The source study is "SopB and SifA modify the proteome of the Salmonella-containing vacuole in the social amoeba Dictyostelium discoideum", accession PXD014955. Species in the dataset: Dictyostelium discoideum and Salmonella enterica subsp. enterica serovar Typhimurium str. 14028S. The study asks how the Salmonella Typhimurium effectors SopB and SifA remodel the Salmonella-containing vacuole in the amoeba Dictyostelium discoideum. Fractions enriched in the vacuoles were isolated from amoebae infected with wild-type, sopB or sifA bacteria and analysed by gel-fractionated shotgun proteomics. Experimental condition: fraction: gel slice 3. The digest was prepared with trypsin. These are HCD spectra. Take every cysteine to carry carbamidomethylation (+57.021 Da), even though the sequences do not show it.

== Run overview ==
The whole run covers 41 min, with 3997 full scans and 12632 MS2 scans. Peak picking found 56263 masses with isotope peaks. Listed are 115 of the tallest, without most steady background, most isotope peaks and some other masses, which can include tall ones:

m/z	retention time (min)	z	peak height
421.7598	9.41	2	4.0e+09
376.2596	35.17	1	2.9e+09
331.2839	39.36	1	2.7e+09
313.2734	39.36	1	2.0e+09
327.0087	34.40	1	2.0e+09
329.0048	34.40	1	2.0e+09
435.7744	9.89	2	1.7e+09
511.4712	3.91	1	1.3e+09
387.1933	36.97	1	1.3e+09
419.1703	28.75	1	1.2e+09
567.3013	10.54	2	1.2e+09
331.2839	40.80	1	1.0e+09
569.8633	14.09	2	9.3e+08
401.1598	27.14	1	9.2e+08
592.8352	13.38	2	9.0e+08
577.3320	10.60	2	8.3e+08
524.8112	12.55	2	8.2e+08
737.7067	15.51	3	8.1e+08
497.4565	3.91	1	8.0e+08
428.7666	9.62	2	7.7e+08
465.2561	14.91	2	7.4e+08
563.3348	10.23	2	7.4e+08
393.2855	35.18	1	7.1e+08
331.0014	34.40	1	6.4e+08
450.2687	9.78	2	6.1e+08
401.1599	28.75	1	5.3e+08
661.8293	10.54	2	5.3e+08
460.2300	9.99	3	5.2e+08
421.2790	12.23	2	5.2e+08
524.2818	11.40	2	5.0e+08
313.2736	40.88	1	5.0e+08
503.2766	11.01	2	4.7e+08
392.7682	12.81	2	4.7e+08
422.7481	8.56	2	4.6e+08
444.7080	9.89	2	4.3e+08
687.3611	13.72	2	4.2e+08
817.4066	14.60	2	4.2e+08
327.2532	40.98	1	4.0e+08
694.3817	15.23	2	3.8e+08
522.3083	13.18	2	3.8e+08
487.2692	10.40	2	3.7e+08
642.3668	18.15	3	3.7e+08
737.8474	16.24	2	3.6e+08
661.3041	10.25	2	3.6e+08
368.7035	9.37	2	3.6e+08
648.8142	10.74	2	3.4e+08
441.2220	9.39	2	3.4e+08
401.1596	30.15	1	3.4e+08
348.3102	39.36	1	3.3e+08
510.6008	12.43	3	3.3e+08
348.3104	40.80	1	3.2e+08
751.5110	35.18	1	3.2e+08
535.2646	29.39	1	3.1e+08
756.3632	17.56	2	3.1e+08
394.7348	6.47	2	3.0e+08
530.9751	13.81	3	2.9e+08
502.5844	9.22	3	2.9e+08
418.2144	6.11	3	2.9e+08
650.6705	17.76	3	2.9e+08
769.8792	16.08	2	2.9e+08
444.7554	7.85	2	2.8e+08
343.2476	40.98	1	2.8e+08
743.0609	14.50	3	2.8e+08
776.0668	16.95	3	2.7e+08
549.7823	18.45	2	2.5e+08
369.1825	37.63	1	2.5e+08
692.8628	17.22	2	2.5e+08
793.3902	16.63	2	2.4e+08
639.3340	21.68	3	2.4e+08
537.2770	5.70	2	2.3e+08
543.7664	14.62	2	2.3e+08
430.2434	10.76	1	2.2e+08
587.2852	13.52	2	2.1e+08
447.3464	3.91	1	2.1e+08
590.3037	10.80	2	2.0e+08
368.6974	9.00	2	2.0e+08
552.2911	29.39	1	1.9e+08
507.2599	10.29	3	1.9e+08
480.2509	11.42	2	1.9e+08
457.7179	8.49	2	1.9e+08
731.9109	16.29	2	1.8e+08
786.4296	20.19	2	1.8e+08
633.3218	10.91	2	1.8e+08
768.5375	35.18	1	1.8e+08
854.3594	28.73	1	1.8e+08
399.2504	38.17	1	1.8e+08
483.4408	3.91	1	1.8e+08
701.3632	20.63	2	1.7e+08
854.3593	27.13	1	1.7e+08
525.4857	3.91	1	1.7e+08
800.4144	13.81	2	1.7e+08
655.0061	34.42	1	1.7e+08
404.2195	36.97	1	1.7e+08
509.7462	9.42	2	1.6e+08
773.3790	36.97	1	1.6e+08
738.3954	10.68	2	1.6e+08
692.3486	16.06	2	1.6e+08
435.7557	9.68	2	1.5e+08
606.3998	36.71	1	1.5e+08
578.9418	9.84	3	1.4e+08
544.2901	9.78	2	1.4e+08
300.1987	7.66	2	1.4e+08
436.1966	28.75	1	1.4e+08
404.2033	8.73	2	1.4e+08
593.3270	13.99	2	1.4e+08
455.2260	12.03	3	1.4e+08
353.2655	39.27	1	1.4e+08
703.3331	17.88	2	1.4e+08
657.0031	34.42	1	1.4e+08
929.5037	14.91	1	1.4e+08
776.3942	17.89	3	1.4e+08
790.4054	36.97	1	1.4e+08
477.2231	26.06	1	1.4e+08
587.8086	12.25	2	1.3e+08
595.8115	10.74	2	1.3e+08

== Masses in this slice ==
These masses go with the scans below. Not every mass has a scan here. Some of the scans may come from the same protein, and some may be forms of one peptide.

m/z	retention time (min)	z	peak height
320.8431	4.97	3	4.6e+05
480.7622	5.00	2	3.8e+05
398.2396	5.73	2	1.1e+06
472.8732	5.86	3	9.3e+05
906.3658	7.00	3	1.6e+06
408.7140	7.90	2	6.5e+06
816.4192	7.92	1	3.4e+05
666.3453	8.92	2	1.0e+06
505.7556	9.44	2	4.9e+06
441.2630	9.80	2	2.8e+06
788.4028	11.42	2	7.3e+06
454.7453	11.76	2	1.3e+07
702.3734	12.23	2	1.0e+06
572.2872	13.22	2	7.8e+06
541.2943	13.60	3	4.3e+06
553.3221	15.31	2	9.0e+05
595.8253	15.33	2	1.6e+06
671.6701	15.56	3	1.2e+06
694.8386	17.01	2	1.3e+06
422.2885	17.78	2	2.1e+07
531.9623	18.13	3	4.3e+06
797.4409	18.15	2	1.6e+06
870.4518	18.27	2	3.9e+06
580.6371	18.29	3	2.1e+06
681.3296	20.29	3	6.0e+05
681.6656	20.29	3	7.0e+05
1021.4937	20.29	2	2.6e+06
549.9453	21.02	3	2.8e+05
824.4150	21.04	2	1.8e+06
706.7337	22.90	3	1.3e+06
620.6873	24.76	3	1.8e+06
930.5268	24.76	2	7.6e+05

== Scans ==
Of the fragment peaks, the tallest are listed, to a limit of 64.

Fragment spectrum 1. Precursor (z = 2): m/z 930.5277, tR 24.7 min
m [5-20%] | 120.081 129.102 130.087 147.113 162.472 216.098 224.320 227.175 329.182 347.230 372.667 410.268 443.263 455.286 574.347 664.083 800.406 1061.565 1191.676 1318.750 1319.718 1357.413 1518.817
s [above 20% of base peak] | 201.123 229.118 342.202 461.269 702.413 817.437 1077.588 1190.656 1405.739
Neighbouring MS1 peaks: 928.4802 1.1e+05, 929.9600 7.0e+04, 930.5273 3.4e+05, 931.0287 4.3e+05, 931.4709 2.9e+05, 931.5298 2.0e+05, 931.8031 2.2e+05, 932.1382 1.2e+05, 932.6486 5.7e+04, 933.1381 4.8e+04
Likeliest peptide: VEILSQLFLDQLNSLK
Reliability: confident
Source protein: Tetratricopeptide-like helical domain-containing protein (DDB_G0275075, Q869X1)
Peak labels:
imm(F)	120.081
y1-H2O	129.102
y1-NH3	130.087
y1	147.113
a2	201.123
internal SQ	216.098
internal IL	227.175
b2	229.118
internal LSQ	329.182
b3	342.202
y3	347.230
y4-H2O	443.263
b4	455.286
y4	461.269
y5	574.347
y6	702.413
y7-NH3	800.406
y7	817.437
y9	1077.588
y10	1190.656
y11	1318.750

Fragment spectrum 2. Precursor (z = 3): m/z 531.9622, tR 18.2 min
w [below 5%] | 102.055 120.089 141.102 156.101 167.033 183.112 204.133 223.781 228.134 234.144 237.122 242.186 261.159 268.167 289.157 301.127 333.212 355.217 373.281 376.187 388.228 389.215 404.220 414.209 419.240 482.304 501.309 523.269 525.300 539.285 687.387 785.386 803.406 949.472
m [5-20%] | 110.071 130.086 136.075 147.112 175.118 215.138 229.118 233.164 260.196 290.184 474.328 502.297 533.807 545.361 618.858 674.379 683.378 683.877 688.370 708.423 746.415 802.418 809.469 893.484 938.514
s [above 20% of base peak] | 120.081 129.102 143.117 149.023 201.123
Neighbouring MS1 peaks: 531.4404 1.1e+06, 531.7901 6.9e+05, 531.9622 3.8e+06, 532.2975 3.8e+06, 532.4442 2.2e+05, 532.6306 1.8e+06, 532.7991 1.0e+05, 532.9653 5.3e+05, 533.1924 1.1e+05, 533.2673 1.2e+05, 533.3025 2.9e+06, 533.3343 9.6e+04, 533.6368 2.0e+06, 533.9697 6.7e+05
Likeliest peptide: DLEGLKETYATLLK
Reliability: confident
Source protein: Tetratricopeptide-like helical domain-containing protein (DDB_G0275075, Q869X1)
Peak labels:
imm(E)	102.055
y1-H2O	129.102
y1-NH3	130.086
imm(Y)	136.075
y1	147.112
a2	201.123
internal TL	215.138
b2	229.118
y2-H2O	242.186
y2	260.196
y3	373.281
y4	474.328
y9-NH3^2	525.300
y9^2	533.807
y5	545.361
y11^2	618.858
y12-H2O^2	674.379
y12^2	683.378
y12^2 M+1	683.877
y6	708.423
b7	785.386
y7	809.469
y8	938.514

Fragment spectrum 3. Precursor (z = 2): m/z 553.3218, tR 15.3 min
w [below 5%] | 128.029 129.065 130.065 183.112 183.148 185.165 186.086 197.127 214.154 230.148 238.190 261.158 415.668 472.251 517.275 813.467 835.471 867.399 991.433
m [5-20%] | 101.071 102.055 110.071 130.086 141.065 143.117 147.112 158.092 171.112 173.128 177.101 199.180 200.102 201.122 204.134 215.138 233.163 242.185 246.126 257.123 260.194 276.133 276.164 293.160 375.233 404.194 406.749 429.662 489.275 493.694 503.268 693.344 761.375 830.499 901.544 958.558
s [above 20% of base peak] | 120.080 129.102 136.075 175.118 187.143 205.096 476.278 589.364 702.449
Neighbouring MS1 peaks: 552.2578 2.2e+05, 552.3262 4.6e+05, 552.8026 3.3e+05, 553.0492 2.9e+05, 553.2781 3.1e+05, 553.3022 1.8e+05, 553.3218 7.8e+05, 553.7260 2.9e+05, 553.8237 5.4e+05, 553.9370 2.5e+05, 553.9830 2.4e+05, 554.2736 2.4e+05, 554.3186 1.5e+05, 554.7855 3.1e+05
Likeliest peptide: FGAQILTSLR
Reliability: confident
Source protein: Probable serine/threonine-protein kinase dyrk2 (dyrk2, Q54BC9)
Peak labels:
imm(Q)	101.071
imm(F)	120.080
internal GA	129.065
y1-NH3	158.092
internal SL-CO	173.128
y1	175.118
a2	177.101
internal SL-H2O	183.112
internal LT-CO	187.143
internal LT-H2O	197.127
internal AQ	200.102
internal SL	201.122
b2	205.096
internal LT	215.138
internal GAQ	257.123
b3	276.133
y3	375.233
b4	404.194
y7-H2O^2	406.749
y4	476.278
b5	517.275
y5	589.364
y6	702.449
y7	830.499
y8	901.544
y9	958.558

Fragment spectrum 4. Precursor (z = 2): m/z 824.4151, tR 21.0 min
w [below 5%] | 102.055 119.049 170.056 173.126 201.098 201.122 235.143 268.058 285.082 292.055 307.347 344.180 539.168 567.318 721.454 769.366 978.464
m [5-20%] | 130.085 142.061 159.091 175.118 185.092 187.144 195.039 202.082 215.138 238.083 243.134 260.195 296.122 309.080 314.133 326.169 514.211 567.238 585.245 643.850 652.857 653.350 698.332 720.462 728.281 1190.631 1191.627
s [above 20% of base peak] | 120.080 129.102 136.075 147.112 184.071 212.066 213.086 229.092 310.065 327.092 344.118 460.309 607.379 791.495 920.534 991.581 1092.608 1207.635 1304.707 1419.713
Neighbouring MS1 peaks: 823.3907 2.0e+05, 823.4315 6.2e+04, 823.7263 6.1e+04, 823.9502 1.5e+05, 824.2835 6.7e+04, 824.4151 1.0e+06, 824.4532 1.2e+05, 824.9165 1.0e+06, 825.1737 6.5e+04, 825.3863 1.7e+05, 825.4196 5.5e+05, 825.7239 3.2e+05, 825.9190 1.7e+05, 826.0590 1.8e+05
Likeliest peptide: NNDPDTAEAIFSLIK
Reliability: confident
Source protein: Tetratricopeptide-like helical domain-containing protein (DDB_G0275075, Q869X1)
Peak labels:
imm(E)	102.055
imm(F)	120.080
y1-H2O	129.102
y1-NH3	130.085
y1	147.112
internal SL-CO	173.126
internal DP-CO	185.092
a2	201.098
internal SL	201.122
b2-NH3	212.066
internal DP	213.086
b2	229.092
y2	260.195
internal PDT-H2O	296.122
internal PDT	314.133
b3-NH3	327.092
b3	344.118
y4	460.309
internal PDTAE	514.211
b5-NH3	539.168
internal PDTAEA	585.245
y5	607.379
y12-H2O^2	643.850
y12^2	652.857
y6	720.462
b7	728.281
y7	791.495
y8	920.534
y9	991.581
y11-NH3	1190.631
y11-NH3 M+1	1191.627
y11	1207.635
y12	1304.707
y13	1419.713

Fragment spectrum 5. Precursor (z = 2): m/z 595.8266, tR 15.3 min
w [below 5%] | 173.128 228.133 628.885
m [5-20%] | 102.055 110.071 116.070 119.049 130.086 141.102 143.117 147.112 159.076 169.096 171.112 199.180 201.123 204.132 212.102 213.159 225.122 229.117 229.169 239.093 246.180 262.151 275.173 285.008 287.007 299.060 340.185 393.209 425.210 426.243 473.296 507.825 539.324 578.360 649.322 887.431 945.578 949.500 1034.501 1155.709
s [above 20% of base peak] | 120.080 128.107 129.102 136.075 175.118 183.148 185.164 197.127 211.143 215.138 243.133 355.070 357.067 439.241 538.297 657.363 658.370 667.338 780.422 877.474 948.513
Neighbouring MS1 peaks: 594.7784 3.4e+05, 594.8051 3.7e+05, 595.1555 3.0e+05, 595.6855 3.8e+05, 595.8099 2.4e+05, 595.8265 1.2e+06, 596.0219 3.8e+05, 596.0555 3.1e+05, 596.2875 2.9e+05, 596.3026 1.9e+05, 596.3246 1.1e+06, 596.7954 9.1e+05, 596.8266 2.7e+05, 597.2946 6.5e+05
Likeliest peptide: ELAPLQ(deam)LYSR
Reliability: confident
Source protein: Tetratricopeptide-like helical domain-containing protein (DDB_G0275075, Q869X1)
Peak labels:
a1	102.055
imm(Y)	136.075
internal AP-CO	141.102
internal AP	169.096
y1	175.118
internal PL-CO	183.148
internal PL	211.143
a2	215.138
b2-H2O	225.122
b2	243.133
y2	262.151
internal PLQ(deam)	340.185
b4-H2O	393.209
y3	425.210
y7^2	439.241
y4	538.297
y5-H2O	649.322
y5	667.338
y6	780.422
y7	877.474
y8	948.513

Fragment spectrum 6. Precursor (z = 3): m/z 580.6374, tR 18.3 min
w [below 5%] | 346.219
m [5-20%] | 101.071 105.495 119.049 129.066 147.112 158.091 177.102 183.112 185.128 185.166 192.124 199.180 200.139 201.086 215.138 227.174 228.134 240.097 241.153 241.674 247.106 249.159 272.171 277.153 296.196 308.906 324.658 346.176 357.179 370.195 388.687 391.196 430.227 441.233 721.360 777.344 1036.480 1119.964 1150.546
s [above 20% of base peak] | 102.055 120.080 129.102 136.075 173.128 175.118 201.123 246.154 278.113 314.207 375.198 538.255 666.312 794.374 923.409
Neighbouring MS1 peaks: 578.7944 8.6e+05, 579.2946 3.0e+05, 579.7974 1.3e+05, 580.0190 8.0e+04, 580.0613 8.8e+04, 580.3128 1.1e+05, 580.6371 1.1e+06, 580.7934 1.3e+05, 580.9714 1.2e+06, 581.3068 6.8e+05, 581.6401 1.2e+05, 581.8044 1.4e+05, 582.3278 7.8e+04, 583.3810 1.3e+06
Likeliest peptide: SLILYNLEQQYEAR
Reliability: confident
Source protein: Tetratricopeptide-like helical domain-containing protein (DDB_G0275075, Q869X1)
Peak labels:
imm(Q)	101.071
imm(E)	102.055
imm(Y)	136.075
y1-NH3	158.091
a2	173.128
y1	175.118
b2-H2O	183.112
internal LI-CO	199.180
internal NL-CO	200.139
internal EA	201.086
b2	201.123
internal LI	227.174
internal NL	228.134
y2	246.154
internal LY-CO	249.159
internal LY	277.153
internal YN	278.113
b3-H2O	296.196
b3	314.207
y5-H2O^2	324.658
y3	375.198
y6-H2O^2	388.687
internal LYN	391.196
y4	538.255
y5	666.312
y6-NH3	777.344
y6	794.374
y7	923.409
y9	1150.546

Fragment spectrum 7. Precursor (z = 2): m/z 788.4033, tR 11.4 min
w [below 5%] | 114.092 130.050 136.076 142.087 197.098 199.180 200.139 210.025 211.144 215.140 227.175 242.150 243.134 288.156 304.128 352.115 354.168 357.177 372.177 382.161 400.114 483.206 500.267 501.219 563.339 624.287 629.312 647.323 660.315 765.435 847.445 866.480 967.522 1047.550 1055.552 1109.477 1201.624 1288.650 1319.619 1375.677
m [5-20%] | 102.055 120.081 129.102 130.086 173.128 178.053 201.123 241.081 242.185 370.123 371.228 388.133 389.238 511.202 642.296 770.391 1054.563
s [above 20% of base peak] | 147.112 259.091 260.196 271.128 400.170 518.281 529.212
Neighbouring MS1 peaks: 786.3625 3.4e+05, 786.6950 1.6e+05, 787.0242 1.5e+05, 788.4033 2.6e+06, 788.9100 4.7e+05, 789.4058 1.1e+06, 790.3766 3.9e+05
Likeliest peptide: SLSSFSTTTTTTTLK
Reliability: fairly confident
Source protein: Probable serine/threonine-protein kinase dyrk2 (dyrk2, Q54BC9)
Peak labels:
imm(F)	120.081
y1-H2O	129.102
y1-NH3	130.086
y1	147.112
a2	173.128
b2	201.123
y2-H2O	242.185
y2	260.196
b3	288.156
b4-H2O	357.177
y5	563.339
y7	765.435
y8	866.480
y9	967.522
y10	1054.563
y11	1201.624
y12	1288.650
y13	1375.677
Likely interfering peptide: EEIKENKGEEEIK/2 at m/z 787.90, with b2 259.091, b3 372.177, y3 389.238, b4 500.267, y4 518.281, b5 629.312, y5 647.323

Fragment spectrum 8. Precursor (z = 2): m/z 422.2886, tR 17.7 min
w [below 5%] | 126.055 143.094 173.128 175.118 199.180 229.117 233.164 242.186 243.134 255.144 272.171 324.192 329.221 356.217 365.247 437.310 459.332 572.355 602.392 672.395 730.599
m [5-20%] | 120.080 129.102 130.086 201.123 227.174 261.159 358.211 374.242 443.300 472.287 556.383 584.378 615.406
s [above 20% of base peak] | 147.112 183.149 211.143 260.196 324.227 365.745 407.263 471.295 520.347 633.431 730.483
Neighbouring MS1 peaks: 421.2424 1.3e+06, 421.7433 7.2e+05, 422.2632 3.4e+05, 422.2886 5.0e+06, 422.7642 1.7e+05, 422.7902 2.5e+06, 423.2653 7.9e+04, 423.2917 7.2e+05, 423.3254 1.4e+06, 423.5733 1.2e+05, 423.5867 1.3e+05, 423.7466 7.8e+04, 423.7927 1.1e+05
Likeliest peptide: IPLLFLK
Reliability: confident
Source protein: Tetratricopeptide-like helical domain-containing protein (DDB_G0275075, Q869X1)
Peak labels:
imm(F)	120.080
y1-H2O	129.102
y1-NH3	130.086
y1	147.112
a2	183.149
internal LL-CO	199.180
b2	211.143
internal LL	227.174
internal LF-CO	233.164
y2-H2O	242.186
y2	260.196
internal LF	261.159
b3	324.227
y6^2	365.745
internal LLF	374.242
y3	407.263
b4	437.310
internal PLLF	471.295
y4	520.347
a5	556.383
b5	584.378
y5	633.431
y6	730.483

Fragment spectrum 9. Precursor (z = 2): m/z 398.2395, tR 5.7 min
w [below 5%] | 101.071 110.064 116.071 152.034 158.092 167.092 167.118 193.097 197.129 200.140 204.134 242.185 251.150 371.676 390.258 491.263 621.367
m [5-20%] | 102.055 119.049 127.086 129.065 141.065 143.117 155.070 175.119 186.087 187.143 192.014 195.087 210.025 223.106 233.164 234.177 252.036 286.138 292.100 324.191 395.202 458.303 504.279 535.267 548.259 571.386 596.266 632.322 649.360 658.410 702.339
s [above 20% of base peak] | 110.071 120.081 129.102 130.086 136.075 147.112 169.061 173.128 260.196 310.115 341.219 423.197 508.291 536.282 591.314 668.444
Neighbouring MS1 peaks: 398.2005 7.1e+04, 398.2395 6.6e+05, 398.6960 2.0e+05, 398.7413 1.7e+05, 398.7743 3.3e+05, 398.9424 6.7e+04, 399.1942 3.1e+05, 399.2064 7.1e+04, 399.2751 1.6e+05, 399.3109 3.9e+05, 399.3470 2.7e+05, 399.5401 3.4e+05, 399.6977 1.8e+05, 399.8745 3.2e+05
Likeliest peptide: HGDILLK
Reliability: confident
Source protein: Tetratricopeptide-like helical domain-containing protein (DDB_G0275075, Q869X1)
Peak labels:
imm(H)	110.071
y1-H2O	129.102
y1-NH3	130.086
y1	147.112
a2	167.092
b2	195.087
y2-H2O	242.185
y2	260.196
internal GDI	286.138
b3-H2O	292.100
b3	310.115
a4	395.202
b4	423.197
b5	536.282
a6	621.367
b6	649.360
y6	658.410

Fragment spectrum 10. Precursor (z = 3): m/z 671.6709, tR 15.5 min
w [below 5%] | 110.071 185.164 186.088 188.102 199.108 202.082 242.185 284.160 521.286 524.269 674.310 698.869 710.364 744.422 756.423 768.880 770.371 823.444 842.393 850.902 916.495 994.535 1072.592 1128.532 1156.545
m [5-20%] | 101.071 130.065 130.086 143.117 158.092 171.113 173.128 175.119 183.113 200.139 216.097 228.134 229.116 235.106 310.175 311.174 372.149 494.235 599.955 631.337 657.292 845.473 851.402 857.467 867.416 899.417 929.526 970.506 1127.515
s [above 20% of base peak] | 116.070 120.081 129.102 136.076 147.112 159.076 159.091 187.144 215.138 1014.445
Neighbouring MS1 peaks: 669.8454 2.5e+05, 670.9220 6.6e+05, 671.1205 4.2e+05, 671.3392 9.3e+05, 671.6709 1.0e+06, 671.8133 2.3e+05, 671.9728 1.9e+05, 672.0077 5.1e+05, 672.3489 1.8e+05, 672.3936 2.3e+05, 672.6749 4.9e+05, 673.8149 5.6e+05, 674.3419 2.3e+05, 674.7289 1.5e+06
Likeliest peptide: TLPTNSM(ox)AWHTLGYIYK via the M+1 peak
Reliability: fairly confident
Source protein: Tetratricopeptide-like helical domain-containing protein (DDB_G0275075, Q869X1)
Peak labels:
imm(H)	110.071
y1-H2O	129.102
y1-NH3	130.086
imm(Y)	136.076
y1	147.112
imm(W)	159.091
a2	187.144
b2	215.138
y2	310.175
y15^3	599.955
y6	756.423
y14-NH3^2	842.393
y14^2	850.902
y14^2 M+1	851.402
y7	857.467
y15^2	899.417
y8	994.535

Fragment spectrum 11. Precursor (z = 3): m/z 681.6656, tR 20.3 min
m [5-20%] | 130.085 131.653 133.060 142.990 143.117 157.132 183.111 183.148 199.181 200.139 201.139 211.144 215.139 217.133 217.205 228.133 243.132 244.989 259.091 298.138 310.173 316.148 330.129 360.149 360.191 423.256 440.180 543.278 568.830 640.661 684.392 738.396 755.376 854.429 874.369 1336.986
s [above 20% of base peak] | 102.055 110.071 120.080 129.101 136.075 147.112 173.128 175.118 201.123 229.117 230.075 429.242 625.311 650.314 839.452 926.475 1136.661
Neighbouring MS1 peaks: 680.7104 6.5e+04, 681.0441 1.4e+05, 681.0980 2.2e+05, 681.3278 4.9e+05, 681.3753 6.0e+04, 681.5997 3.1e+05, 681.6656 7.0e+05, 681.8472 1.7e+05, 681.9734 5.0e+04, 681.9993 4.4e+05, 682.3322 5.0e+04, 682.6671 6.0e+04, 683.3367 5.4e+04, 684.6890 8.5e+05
Likeliest peptide: SLDNLSDEEISTLDSLYK via the M+1 peak
Reliability: confident
Source protein: Tetratricopeptide-like helical domain-containing protein (DDB_G0275075, Q869X1)
Peak labels:
imm(E)	102.055
y1-H2O	129.101
y1-NH3	130.085
imm(Y)	136.075
y1	147.112
a2	173.128
b2-H2O	183.111
internal NL-CO	200.139
b2	201.123
internal TL	215.139
internal NL	228.133
internal LD	229.117
internal DN	230.075
internal EI	243.132
internal EE	259.091
b3-H2O	298.138
y2	310.173
b3	316.148
y3	423.256
b5	543.278
y5	625.311
y6	738.396
y7	839.452
b8	874.369
y8	926.475

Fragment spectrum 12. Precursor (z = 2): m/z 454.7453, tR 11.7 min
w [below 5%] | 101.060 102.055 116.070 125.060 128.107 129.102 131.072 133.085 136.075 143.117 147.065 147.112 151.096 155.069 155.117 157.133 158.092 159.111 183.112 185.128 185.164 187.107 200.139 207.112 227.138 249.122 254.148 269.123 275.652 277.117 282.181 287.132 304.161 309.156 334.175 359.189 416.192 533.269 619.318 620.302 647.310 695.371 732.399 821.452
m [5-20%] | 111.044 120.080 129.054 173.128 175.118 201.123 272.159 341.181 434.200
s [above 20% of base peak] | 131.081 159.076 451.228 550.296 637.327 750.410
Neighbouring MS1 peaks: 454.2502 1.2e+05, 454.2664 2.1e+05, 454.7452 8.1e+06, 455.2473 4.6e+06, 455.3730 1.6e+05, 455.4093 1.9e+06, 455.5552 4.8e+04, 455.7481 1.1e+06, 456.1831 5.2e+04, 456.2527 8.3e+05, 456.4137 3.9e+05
Likeliest peptide: SALSVFER
Reliability: confident
Source protein: Tetratricopeptide-like helical domain-containing protein (DDB_G0275075, Q869X1)
Peak labels:
imm(E)	102.055
imm(F)	120.080
a2	131.081
internal AL-CO	157.133
y1-NH3	158.092
b2	159.076
internal SV-CO	159.111
internal LS-CO	173.128
y1	175.118
internal LS-H2O	183.112
internal AL	185.128
internal SV	187.107
internal LS	201.123
internal FE-CO	249.122
b3-H2O	254.148
b3	272.159
y4^2	275.652
internal FE	277.117
y2-NH3	287.132
y2	304.161
internal SVF	334.175
b4-H2O	341.181
b4	359.189
y3-NH3	434.200
y3	451.228
y4-NH3	533.269
y4	550.296
y5-H2O	619.318
y5-NH3	620.302
y5	637.327
y6-H2O	732.399
y6	750.410
y7	821.452

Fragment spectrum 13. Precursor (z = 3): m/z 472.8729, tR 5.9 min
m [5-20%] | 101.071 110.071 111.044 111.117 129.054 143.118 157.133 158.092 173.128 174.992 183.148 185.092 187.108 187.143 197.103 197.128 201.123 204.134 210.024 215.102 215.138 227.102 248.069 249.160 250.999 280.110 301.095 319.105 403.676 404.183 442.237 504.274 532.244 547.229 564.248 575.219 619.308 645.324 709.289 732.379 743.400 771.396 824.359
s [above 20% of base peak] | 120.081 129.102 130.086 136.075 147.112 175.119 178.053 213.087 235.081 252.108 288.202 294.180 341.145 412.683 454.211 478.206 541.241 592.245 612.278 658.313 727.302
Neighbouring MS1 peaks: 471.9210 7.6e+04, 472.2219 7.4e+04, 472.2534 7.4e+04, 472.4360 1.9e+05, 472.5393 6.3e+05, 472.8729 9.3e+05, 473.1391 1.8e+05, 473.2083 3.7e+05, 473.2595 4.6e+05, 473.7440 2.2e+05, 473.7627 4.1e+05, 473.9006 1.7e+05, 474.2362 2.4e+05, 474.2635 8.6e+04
Likeliest peptide: NHPENPDASCFK via the M+1 peak
Reliability: confident
Source protein: Tetratricopeptide-like helical domain-containing protein (DDB_G0275075, Q869X1)
Peak labels:
imm(H)	110.071
imm(F)	120.081
y1-H2O	129.102
y1-NH3	130.086
y1	147.112
internal PD-CO	185.092
internal PD	213.087
internal PE	227.102
b2-NH3	235.081
internal SC	248.069
b2	252.108
y2	294.180
internal ASC-H2O	301.095
internal ASC	319.105
internal PEN	341.145
y7-H2O^2	403.676
y7^2	412.683
y3	454.211
b4	478.206
y4	541.241
a5	564.248
b5-NH3	575.219
b5	592.245
y5	612.278
y6-H2O	709.289
y6	727.302
y7	824.359

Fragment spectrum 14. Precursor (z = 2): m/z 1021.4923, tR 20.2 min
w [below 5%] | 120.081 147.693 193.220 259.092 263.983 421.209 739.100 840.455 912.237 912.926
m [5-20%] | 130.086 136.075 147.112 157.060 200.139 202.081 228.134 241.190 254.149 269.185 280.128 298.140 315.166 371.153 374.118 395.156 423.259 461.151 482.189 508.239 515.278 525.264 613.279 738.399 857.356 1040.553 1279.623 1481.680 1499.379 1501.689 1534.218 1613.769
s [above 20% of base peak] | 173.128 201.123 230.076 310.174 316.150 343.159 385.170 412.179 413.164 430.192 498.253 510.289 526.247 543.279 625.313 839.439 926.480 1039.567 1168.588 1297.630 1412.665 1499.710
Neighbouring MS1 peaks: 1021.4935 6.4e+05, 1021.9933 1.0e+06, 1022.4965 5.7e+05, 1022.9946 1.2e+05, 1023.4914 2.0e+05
Likeliest peptide: SLDNLSDEEISTLDSLYK
Reliability: confident
Source protein: Tetratricopeptide-like helical domain-containing protein (DDB_G0275075, Q869X1)
Peak labels:
y1-NH3	130.086
imm(Y)	136.075
y1	147.112
a2	173.128
internal NL-CO	200.139
b2	201.123
internal DN-CO	202.081
internal NL	228.134
internal DN	230.076
internal EE	259.092
b3-H2O	298.140
y2	310.174
internal NLS	315.166
b3	316.150
internal LDN	343.159
internal DEE	374.118
b4-H2O	412.179
b4-NH3	413.164
y3	423.259
b4	430.192
internal SDEE	461.151
y4	510.289
a5	515.278
b5-H2O	525.264
b5-NH3	526.247
b5	543.279
b6-NH3	613.279
y5	625.313
y6	738.399
y7	839.439
b8-NH3	857.356
y16-NH3^2	912.926
y8	926.480
y9	1039.567
y10	1168.588
y11-H2O	1279.623
y11	1297.630
y12	1412.665
y13-H2O	1481.680
y13	1499.710

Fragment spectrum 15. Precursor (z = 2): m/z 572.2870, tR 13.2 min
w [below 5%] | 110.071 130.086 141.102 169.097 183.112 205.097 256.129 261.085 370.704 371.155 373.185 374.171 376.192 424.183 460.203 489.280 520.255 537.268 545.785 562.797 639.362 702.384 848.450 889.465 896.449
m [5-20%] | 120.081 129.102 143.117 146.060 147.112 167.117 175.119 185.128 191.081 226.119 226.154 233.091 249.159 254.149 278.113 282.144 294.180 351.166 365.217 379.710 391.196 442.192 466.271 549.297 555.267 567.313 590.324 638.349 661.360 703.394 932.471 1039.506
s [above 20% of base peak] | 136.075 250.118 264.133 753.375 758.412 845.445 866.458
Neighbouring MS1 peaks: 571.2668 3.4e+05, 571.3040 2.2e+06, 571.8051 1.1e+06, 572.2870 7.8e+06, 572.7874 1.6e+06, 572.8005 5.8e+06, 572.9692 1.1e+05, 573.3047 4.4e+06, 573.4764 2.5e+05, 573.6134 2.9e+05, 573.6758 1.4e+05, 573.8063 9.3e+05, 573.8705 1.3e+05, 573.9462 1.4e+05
Likeliest peptide: NYLDATTAFK
Reliability: confident
Source protein: Tetratricopeptide-like helical domain-containing protein (DDB_G0275075, Q869X1)
Peak labels:
imm(F)	120.081
y1-H2O	129.102
y1-NH3	130.086
imm(Y)	136.075
y1	147.112
a2	250.118
b2-NH3	261.085
b2	278.113
y2	294.180
y3	365.217
b3-H2O	373.185
b3-NH3	374.171
b3	391.196
y5-H2O	549.297
y5	567.313
y6	638.349
y7	753.375
y8-H2O	848.450
y8	866.458

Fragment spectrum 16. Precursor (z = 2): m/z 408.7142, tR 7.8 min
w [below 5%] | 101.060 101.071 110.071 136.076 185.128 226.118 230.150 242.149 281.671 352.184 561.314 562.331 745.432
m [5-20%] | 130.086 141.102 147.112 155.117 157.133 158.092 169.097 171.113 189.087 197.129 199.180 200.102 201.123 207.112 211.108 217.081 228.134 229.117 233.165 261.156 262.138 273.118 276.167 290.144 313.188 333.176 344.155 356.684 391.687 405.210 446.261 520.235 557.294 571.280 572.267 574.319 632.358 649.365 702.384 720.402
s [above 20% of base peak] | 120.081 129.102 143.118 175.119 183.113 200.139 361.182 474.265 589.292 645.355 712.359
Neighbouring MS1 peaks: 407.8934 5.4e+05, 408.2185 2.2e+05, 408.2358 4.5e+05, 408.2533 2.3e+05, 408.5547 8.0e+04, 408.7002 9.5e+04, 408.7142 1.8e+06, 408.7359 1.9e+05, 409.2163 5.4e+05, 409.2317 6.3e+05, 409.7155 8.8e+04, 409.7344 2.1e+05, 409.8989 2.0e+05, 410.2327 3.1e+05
Likeliest peptide: NLDLADR
Reliability: confident
Source protein: Tetratricopeptide-like helical domain-containing protein (DDB_G0275075, Q869X1)
Peak labels:
internal LA-CO	157.133
y1-NH3	158.092
y1	175.119
internal LA	185.128
a2	200.139
internal LD-CO	201.123
b2-NH3	211.108
b2	228.134
internal LD	229.117
y2-NH3	273.118
y2	290.144
y3-NH3	344.155
y3	361.182
y4	474.265
y5-H2O	571.280
y5-NH3	572.267
y5	589.292

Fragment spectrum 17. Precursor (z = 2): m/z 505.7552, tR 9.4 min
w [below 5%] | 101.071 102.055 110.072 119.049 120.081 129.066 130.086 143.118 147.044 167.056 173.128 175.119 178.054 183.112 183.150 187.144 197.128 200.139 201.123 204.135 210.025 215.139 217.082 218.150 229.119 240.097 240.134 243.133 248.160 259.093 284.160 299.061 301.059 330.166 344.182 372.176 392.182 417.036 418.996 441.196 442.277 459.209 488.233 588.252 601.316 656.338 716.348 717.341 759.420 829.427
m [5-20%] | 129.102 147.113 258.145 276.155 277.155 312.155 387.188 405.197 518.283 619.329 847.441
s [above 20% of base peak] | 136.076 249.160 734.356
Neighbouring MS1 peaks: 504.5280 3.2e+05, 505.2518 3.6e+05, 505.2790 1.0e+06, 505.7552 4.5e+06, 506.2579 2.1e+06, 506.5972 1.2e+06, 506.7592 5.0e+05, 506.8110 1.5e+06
Likeliest peptide: YLDTLEEK
Reliability: confident
Source protein: Tetratricopeptide-like helical domain-containing protein (DDB_G0275075, Q869X1)
Peak labels:
imm(E)	102.055
y1-H2O	129.102
y1-NH3	130.086
imm(Y)	136.076
y1	147.113
internal TL-CO	187.144
internal TL-H2O	197.128
internal LD-CO	201.123
internal TL	215.139
internal DT	217.082
internal LD	229.119
internal LE	243.133
a2	249.160
y2-H2O	258.145
internal EE	259.093
y2	276.155
b2	277.155
internal LDT-H2O	312.155
internal LDT	330.166
internal TLE	344.182
internal LEE	372.176
y3-H2O	387.188
b3	392.182
y3	405.197
internal DTLE	459.209
y4	518.283
y5-H2O	601.316
y5	619.329
y6-H2O	716.348
b6-H2O	717.341
y6	734.356
y7-H2O	829.427
y7	847.441

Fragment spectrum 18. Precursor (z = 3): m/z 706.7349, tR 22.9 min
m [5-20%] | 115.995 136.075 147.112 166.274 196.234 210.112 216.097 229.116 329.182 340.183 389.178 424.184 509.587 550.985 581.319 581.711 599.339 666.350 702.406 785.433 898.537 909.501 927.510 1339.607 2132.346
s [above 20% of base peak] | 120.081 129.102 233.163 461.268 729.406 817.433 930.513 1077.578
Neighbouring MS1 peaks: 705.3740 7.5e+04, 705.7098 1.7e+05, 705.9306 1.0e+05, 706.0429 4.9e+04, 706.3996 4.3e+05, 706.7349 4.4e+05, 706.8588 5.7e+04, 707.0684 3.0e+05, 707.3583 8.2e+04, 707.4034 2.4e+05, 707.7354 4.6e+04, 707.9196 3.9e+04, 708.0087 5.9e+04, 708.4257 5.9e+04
Likeliest peptide: EKVEILSQLFLDQLNSLK via the M+1 peak
Reliability: fairly confident
Source protein: Tetratricopeptide-like helical domain-containing protein (DDB_G0275075, Q869X1)
Peak labels:
imm(F)	120.081
y1-H2O	129.102
y1	147.112
internal SQ	216.097
internal VE	229.116
internal LSQ	329.182
b3-NH3	340.183
y4	461.268
b5-H2O	581.319
b5	599.339
y6	702.406
y7	817.433
b8-H2O	909.501
b8	927.510
y8	930.513
y9	1077.578

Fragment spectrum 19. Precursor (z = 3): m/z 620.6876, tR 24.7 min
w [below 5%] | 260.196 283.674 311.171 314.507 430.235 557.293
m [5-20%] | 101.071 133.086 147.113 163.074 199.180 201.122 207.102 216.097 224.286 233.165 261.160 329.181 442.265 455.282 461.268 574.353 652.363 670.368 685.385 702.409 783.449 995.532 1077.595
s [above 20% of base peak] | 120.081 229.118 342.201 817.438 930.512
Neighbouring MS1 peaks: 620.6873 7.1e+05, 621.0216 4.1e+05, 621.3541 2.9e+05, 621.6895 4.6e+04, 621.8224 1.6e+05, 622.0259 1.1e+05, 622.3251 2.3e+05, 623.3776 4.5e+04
Same neutral mass as scan 1, in a different charge state and at about the same time. Recurring here: scan 1's b3, b4, y1, y4, y5, y6, y7 and y9.
Likeliest peptide: VEILSQLFLDQLNSLK
Reliability: confident
Source protein: Tetratricopeptide-like helical domain-containing protein (DDB_G0275075, Q869X1)
Peak labels:
imm(Q)	101.071
imm(F)	120.081
y1	147.113
a2	201.122
internal SQ	216.097
b2	229.118
internal LF-CO	233.165
y2	260.196
internal LF	261.160
internal LSQ-H2O	311.171
internal LSQ	329.181
b3	342.201
internal ILSQ	442.265
b4	455.282
y4	461.268
y5	574.353
b6-H2O	652.363
b6	670.368
y6-NH3	685.385
y6	702.409
b7	783.449
y7	817.438
b8	930.512
y9	1077.595

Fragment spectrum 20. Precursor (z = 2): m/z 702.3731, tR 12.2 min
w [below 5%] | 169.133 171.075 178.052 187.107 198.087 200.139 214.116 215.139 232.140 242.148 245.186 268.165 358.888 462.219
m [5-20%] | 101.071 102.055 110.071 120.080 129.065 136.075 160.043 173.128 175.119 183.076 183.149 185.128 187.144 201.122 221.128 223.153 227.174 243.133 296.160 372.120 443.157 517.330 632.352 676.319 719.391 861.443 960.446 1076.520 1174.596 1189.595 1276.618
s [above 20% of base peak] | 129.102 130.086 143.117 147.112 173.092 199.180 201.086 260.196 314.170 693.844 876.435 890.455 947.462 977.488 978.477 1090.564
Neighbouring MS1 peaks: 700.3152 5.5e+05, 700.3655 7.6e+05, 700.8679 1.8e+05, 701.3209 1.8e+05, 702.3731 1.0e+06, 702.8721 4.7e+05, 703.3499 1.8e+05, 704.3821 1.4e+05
Likeliest peptide: EALLSGNSDSGIIK
Reliability: confident
Source protein: Probable serine/threonine-protein kinase dyrk2 (dyrk2, Q54BC9)
Peak labels:
a1	102.055
y1-H2O	129.102
y1-NH3	130.086
y1	147.112
a2	173.092
internal LS-CO	173.128
b2-H2O	183.076
internal AL	185.128
internal LL-CO	199.180
b2	201.086
internal LS	201.122
internal LL	227.174
y2	260.196
b3-H2O	296.160
b3	314.170
y5	517.330
y7	719.391
y9	890.455
y10	977.488
y11	1090.564

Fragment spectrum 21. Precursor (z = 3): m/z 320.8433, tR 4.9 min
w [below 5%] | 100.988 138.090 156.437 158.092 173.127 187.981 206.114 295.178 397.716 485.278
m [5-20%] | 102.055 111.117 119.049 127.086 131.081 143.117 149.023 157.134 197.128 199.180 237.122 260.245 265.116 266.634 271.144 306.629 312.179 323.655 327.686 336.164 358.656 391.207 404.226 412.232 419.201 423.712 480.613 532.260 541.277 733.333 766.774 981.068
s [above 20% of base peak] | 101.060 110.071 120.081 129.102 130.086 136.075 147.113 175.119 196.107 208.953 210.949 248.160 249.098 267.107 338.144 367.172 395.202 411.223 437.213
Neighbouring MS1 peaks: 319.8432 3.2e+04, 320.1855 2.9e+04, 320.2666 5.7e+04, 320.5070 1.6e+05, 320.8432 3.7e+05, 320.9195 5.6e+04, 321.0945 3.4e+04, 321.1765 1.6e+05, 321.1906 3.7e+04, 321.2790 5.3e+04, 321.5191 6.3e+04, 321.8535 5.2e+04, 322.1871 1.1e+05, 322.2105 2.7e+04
Likeliest peptide: EHAVLYTK
Reliability: fairly confident
Source protein: Tetratricopeptide-like helical domain-containing protein (DDB_G0275075, Q869X1)
Peak labels:
a1	102.055
imm(H)	110.071
y1-H2O	129.102
y1-NH3	130.086
imm(Y)	136.075
y1	147.113
y3^2	206.114
internal YT-CO	237.122
y2	248.160
b2-H2O	249.098
internal YT	265.116
b2	267.107
b3	338.144
y3	411.223
b4-H2O	419.201
b4	437.213

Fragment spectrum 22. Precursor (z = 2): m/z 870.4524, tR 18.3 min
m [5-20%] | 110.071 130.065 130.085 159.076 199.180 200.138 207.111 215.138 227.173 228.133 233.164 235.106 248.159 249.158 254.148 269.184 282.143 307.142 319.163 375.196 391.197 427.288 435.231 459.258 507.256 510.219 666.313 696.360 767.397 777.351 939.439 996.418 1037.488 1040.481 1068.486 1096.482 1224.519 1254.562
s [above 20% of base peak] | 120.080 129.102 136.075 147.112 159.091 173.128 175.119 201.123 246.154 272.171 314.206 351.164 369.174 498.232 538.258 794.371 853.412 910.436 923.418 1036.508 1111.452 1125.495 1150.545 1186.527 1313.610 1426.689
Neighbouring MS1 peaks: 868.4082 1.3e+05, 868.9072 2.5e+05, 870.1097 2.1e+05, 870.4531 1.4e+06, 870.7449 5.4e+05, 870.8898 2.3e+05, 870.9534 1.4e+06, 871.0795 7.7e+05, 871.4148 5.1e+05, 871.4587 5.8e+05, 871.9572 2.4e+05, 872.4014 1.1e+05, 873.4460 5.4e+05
The same neutral mass as scan 6, at another charge and at about the same time. Recurring here: that scan's y1, y2, y3, y4, y5, y6, y7 and y9.
Likeliest peptide: SLILYNLEQQYEAR
Reliability: confident
Source protein: Tetratricopeptide-like helical domain-containing protein (DDB_G0275075, Q869X1)
Peak labels:
imm(Y)	136.075
a2	173.128
y1	175.119
internal LI-CO	199.180
internal NL-CO	200.138
b2	201.123
internal LI	227.173
internal NL	228.133
y2	246.154
b3	314.206
y3	375.196
internal LYN	391.197
b4	427.288
y4	538.258
y5	666.313
y6-NH3	777.351
y6	794.371
y7	923.418
y8	1036.508
y9	1150.545
y10	1313.610
y11	1426.689

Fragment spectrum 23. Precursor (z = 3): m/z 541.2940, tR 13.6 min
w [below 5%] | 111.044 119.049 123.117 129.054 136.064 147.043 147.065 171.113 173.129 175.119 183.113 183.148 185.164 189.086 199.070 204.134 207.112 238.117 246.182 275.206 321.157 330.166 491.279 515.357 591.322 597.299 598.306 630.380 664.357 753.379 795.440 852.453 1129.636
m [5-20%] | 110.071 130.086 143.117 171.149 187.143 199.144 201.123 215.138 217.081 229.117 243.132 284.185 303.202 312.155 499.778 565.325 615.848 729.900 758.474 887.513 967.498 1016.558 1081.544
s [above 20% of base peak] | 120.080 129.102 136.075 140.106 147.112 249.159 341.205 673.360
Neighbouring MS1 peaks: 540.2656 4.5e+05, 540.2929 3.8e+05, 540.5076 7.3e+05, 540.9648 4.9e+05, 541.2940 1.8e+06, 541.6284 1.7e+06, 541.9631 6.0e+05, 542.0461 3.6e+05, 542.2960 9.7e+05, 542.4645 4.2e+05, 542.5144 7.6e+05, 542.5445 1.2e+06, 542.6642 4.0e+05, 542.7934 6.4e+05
Relative to scan 17, the neutral mass is about 611.36 Da heavier. The peaks in common include scan 17's y1. Moved by the same mass: scan 17's y2 to 887.513 (y8 here), y3 to 1016.558 (y9 here), y4 to 1129.636 (y10 here).
Likeliest peptide: YLDTLEEKDLVGVK
Reliability: confident
Source protein: Tetratricopeptide-like helical domain-containing protein (DDB_G0275075, Q869X1)
Peak labels:
y1-H2O	129.102
y1-NH3	130.086
imm(Y)	136.075
y1	147.112
internal TL-CO	187.143
internal DT-CO	189.086
internal DT-H2O	199.070
internal LD-CO	201.123
internal TL	215.138
internal DT	217.081
internal LD	229.117
internal LE	243.132
y2	246.182
a2	249.159
y3	303.202
internal LDT-H2O	312.155
internal LDT	330.166
y9-H2O^2	499.778
y5	515.357
y10^2	565.325
y11^2	615.848
y6	630.380
y12-H2O^2	664.357
y12^2	673.360
y13^2	729.900
y7	758.474
y8	887.513
y9	1016.558
y10	1129.636

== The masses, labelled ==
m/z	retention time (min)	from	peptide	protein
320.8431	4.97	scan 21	EHAVLYTK	Tetratricopeptide-like helical domain-containing protein (Q869X1)
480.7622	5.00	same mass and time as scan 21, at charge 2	EHAVLYTK	Tetratricopeptide-like helical domain-containing protein (Q869X1)
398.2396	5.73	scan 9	HGDILLK	Tetratricopeptide-like helical domain-containing protein (Q869X1)
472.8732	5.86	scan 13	NHPENPDASCFK via the M+1 peak	Tetratricopeptide-like helical domain-containing protein (Q869X1)
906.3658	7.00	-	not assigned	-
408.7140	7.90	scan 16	NLDLADR	Tetratricopeptide-like helical domain-containing protein (Q869X1)
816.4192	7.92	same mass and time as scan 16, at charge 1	NLDLADR	Tetratricopeptide-like helical domain-containing protein (Q869X1)
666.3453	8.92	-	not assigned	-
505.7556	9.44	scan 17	YLDTLEEK	Tetratricopeptide-like helical domain-containing protein (Q869X1)
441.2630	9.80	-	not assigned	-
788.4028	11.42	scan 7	SLSSFSTTTTTTTLK	dyrk2
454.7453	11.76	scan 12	SALSVFER	Tetratricopeptide-like helical domain-containing protein (Q869X1)
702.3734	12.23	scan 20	EALLSGNSDSGIIK	dyrk2
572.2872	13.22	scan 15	NYLDATTAFK	Tetratricopeptide-like helical domain-containing protein (Q869X1)
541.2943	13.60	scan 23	YLDTLEEKDLVGVK	Tetratricopeptide-like helical domain-containing protein (Q869X1)
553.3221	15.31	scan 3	FGAQILTSLR	dyrk2
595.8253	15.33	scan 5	ELAPLQ(deam)LYSR	Tetratricopeptide-like helical domain-containing protein (Q869X1)
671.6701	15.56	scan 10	TLPTNSM(ox)AWHTLGYIYK via the M+1 peak	Tetratricopeptide-like helical domain-containing protein (Q869X1)
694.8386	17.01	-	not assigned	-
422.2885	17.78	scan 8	IPLLFLK	Tetratricopeptide-like helical domain-containing protein (Q869X1)
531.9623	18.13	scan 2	DLEGLKETYATLLK	Tetratricopeptide-like helical domain-containing protein (Q869X1)
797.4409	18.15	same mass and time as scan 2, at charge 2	DLEGLKETYATLLK	Tetratricopeptide-like helical domain-containing protein (Q869X1)
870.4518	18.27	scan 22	SLILYNLEQQYEAR	Tetratricopeptide-like helical domain-containing protein (Q869X1)
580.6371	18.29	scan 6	SLILYNLEQQYEAR	Tetratricopeptide-like helical domain-containing protein (Q869X1)
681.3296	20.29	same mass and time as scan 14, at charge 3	SLDNLSDEEISTLDSLYK	Tetratricopeptide-like helical domain-containing protein (Q869X1)
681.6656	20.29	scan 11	SLDNLSDEEISTLDSLYK via the M+1 peak	Tetratricopeptide-like helical domain-containing protein (Q869X1)
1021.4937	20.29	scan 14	SLDNLSDEEISTLDSLYK	Tetratricopeptide-like helical domain-containing protein (Q869X1)
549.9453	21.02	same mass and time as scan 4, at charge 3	NNDPDTAEAIFSLIK	Tetratricopeptide-like helical domain-containing protein (Q869X1)
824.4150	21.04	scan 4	NNDPDTAEAIFSLIK	Tetratricopeptide-like helical domain-containing protein (Q869X1)
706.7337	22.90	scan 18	EKVEILSQLFLDQLNSLK via the M+1 peak	Tetratricopeptide-like helical domain-containing protein (Q869X1)
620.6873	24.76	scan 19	VEILSQLFLDQLNSLK	Tetratricopeptide-like helical domain-containing protein (Q869X1)
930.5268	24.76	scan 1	VEILSQLFLDQLNSLK	Tetratricopeptide-like helical domain-containing protein (Q869X1)

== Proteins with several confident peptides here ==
- Scans 1, 2, 4, 5, 6, 8, 9, 10, 11, 12, 13, 14, 15, 16, 17, 18, 19, 21, 22 and 23: 17 peptides of Tetratricopeptide-like helical domain-containing protein (DDB_G0275075, Q869X1). These scans cover residues 41-66, 75-91, 95-104, 119-142, 166-187, 229-235, 271-288, 303-309, 316-323, 345-362, 442-448 and 461-475 of its 814 residues.
- Scans 3, 7 and 20: 3 peptides of Probable serine/threonine-protein kinase dyrk2 (dyrk2, Q54BC9). These scans cover residues 154-167, 433-447 and 711-720 of its 915 residues.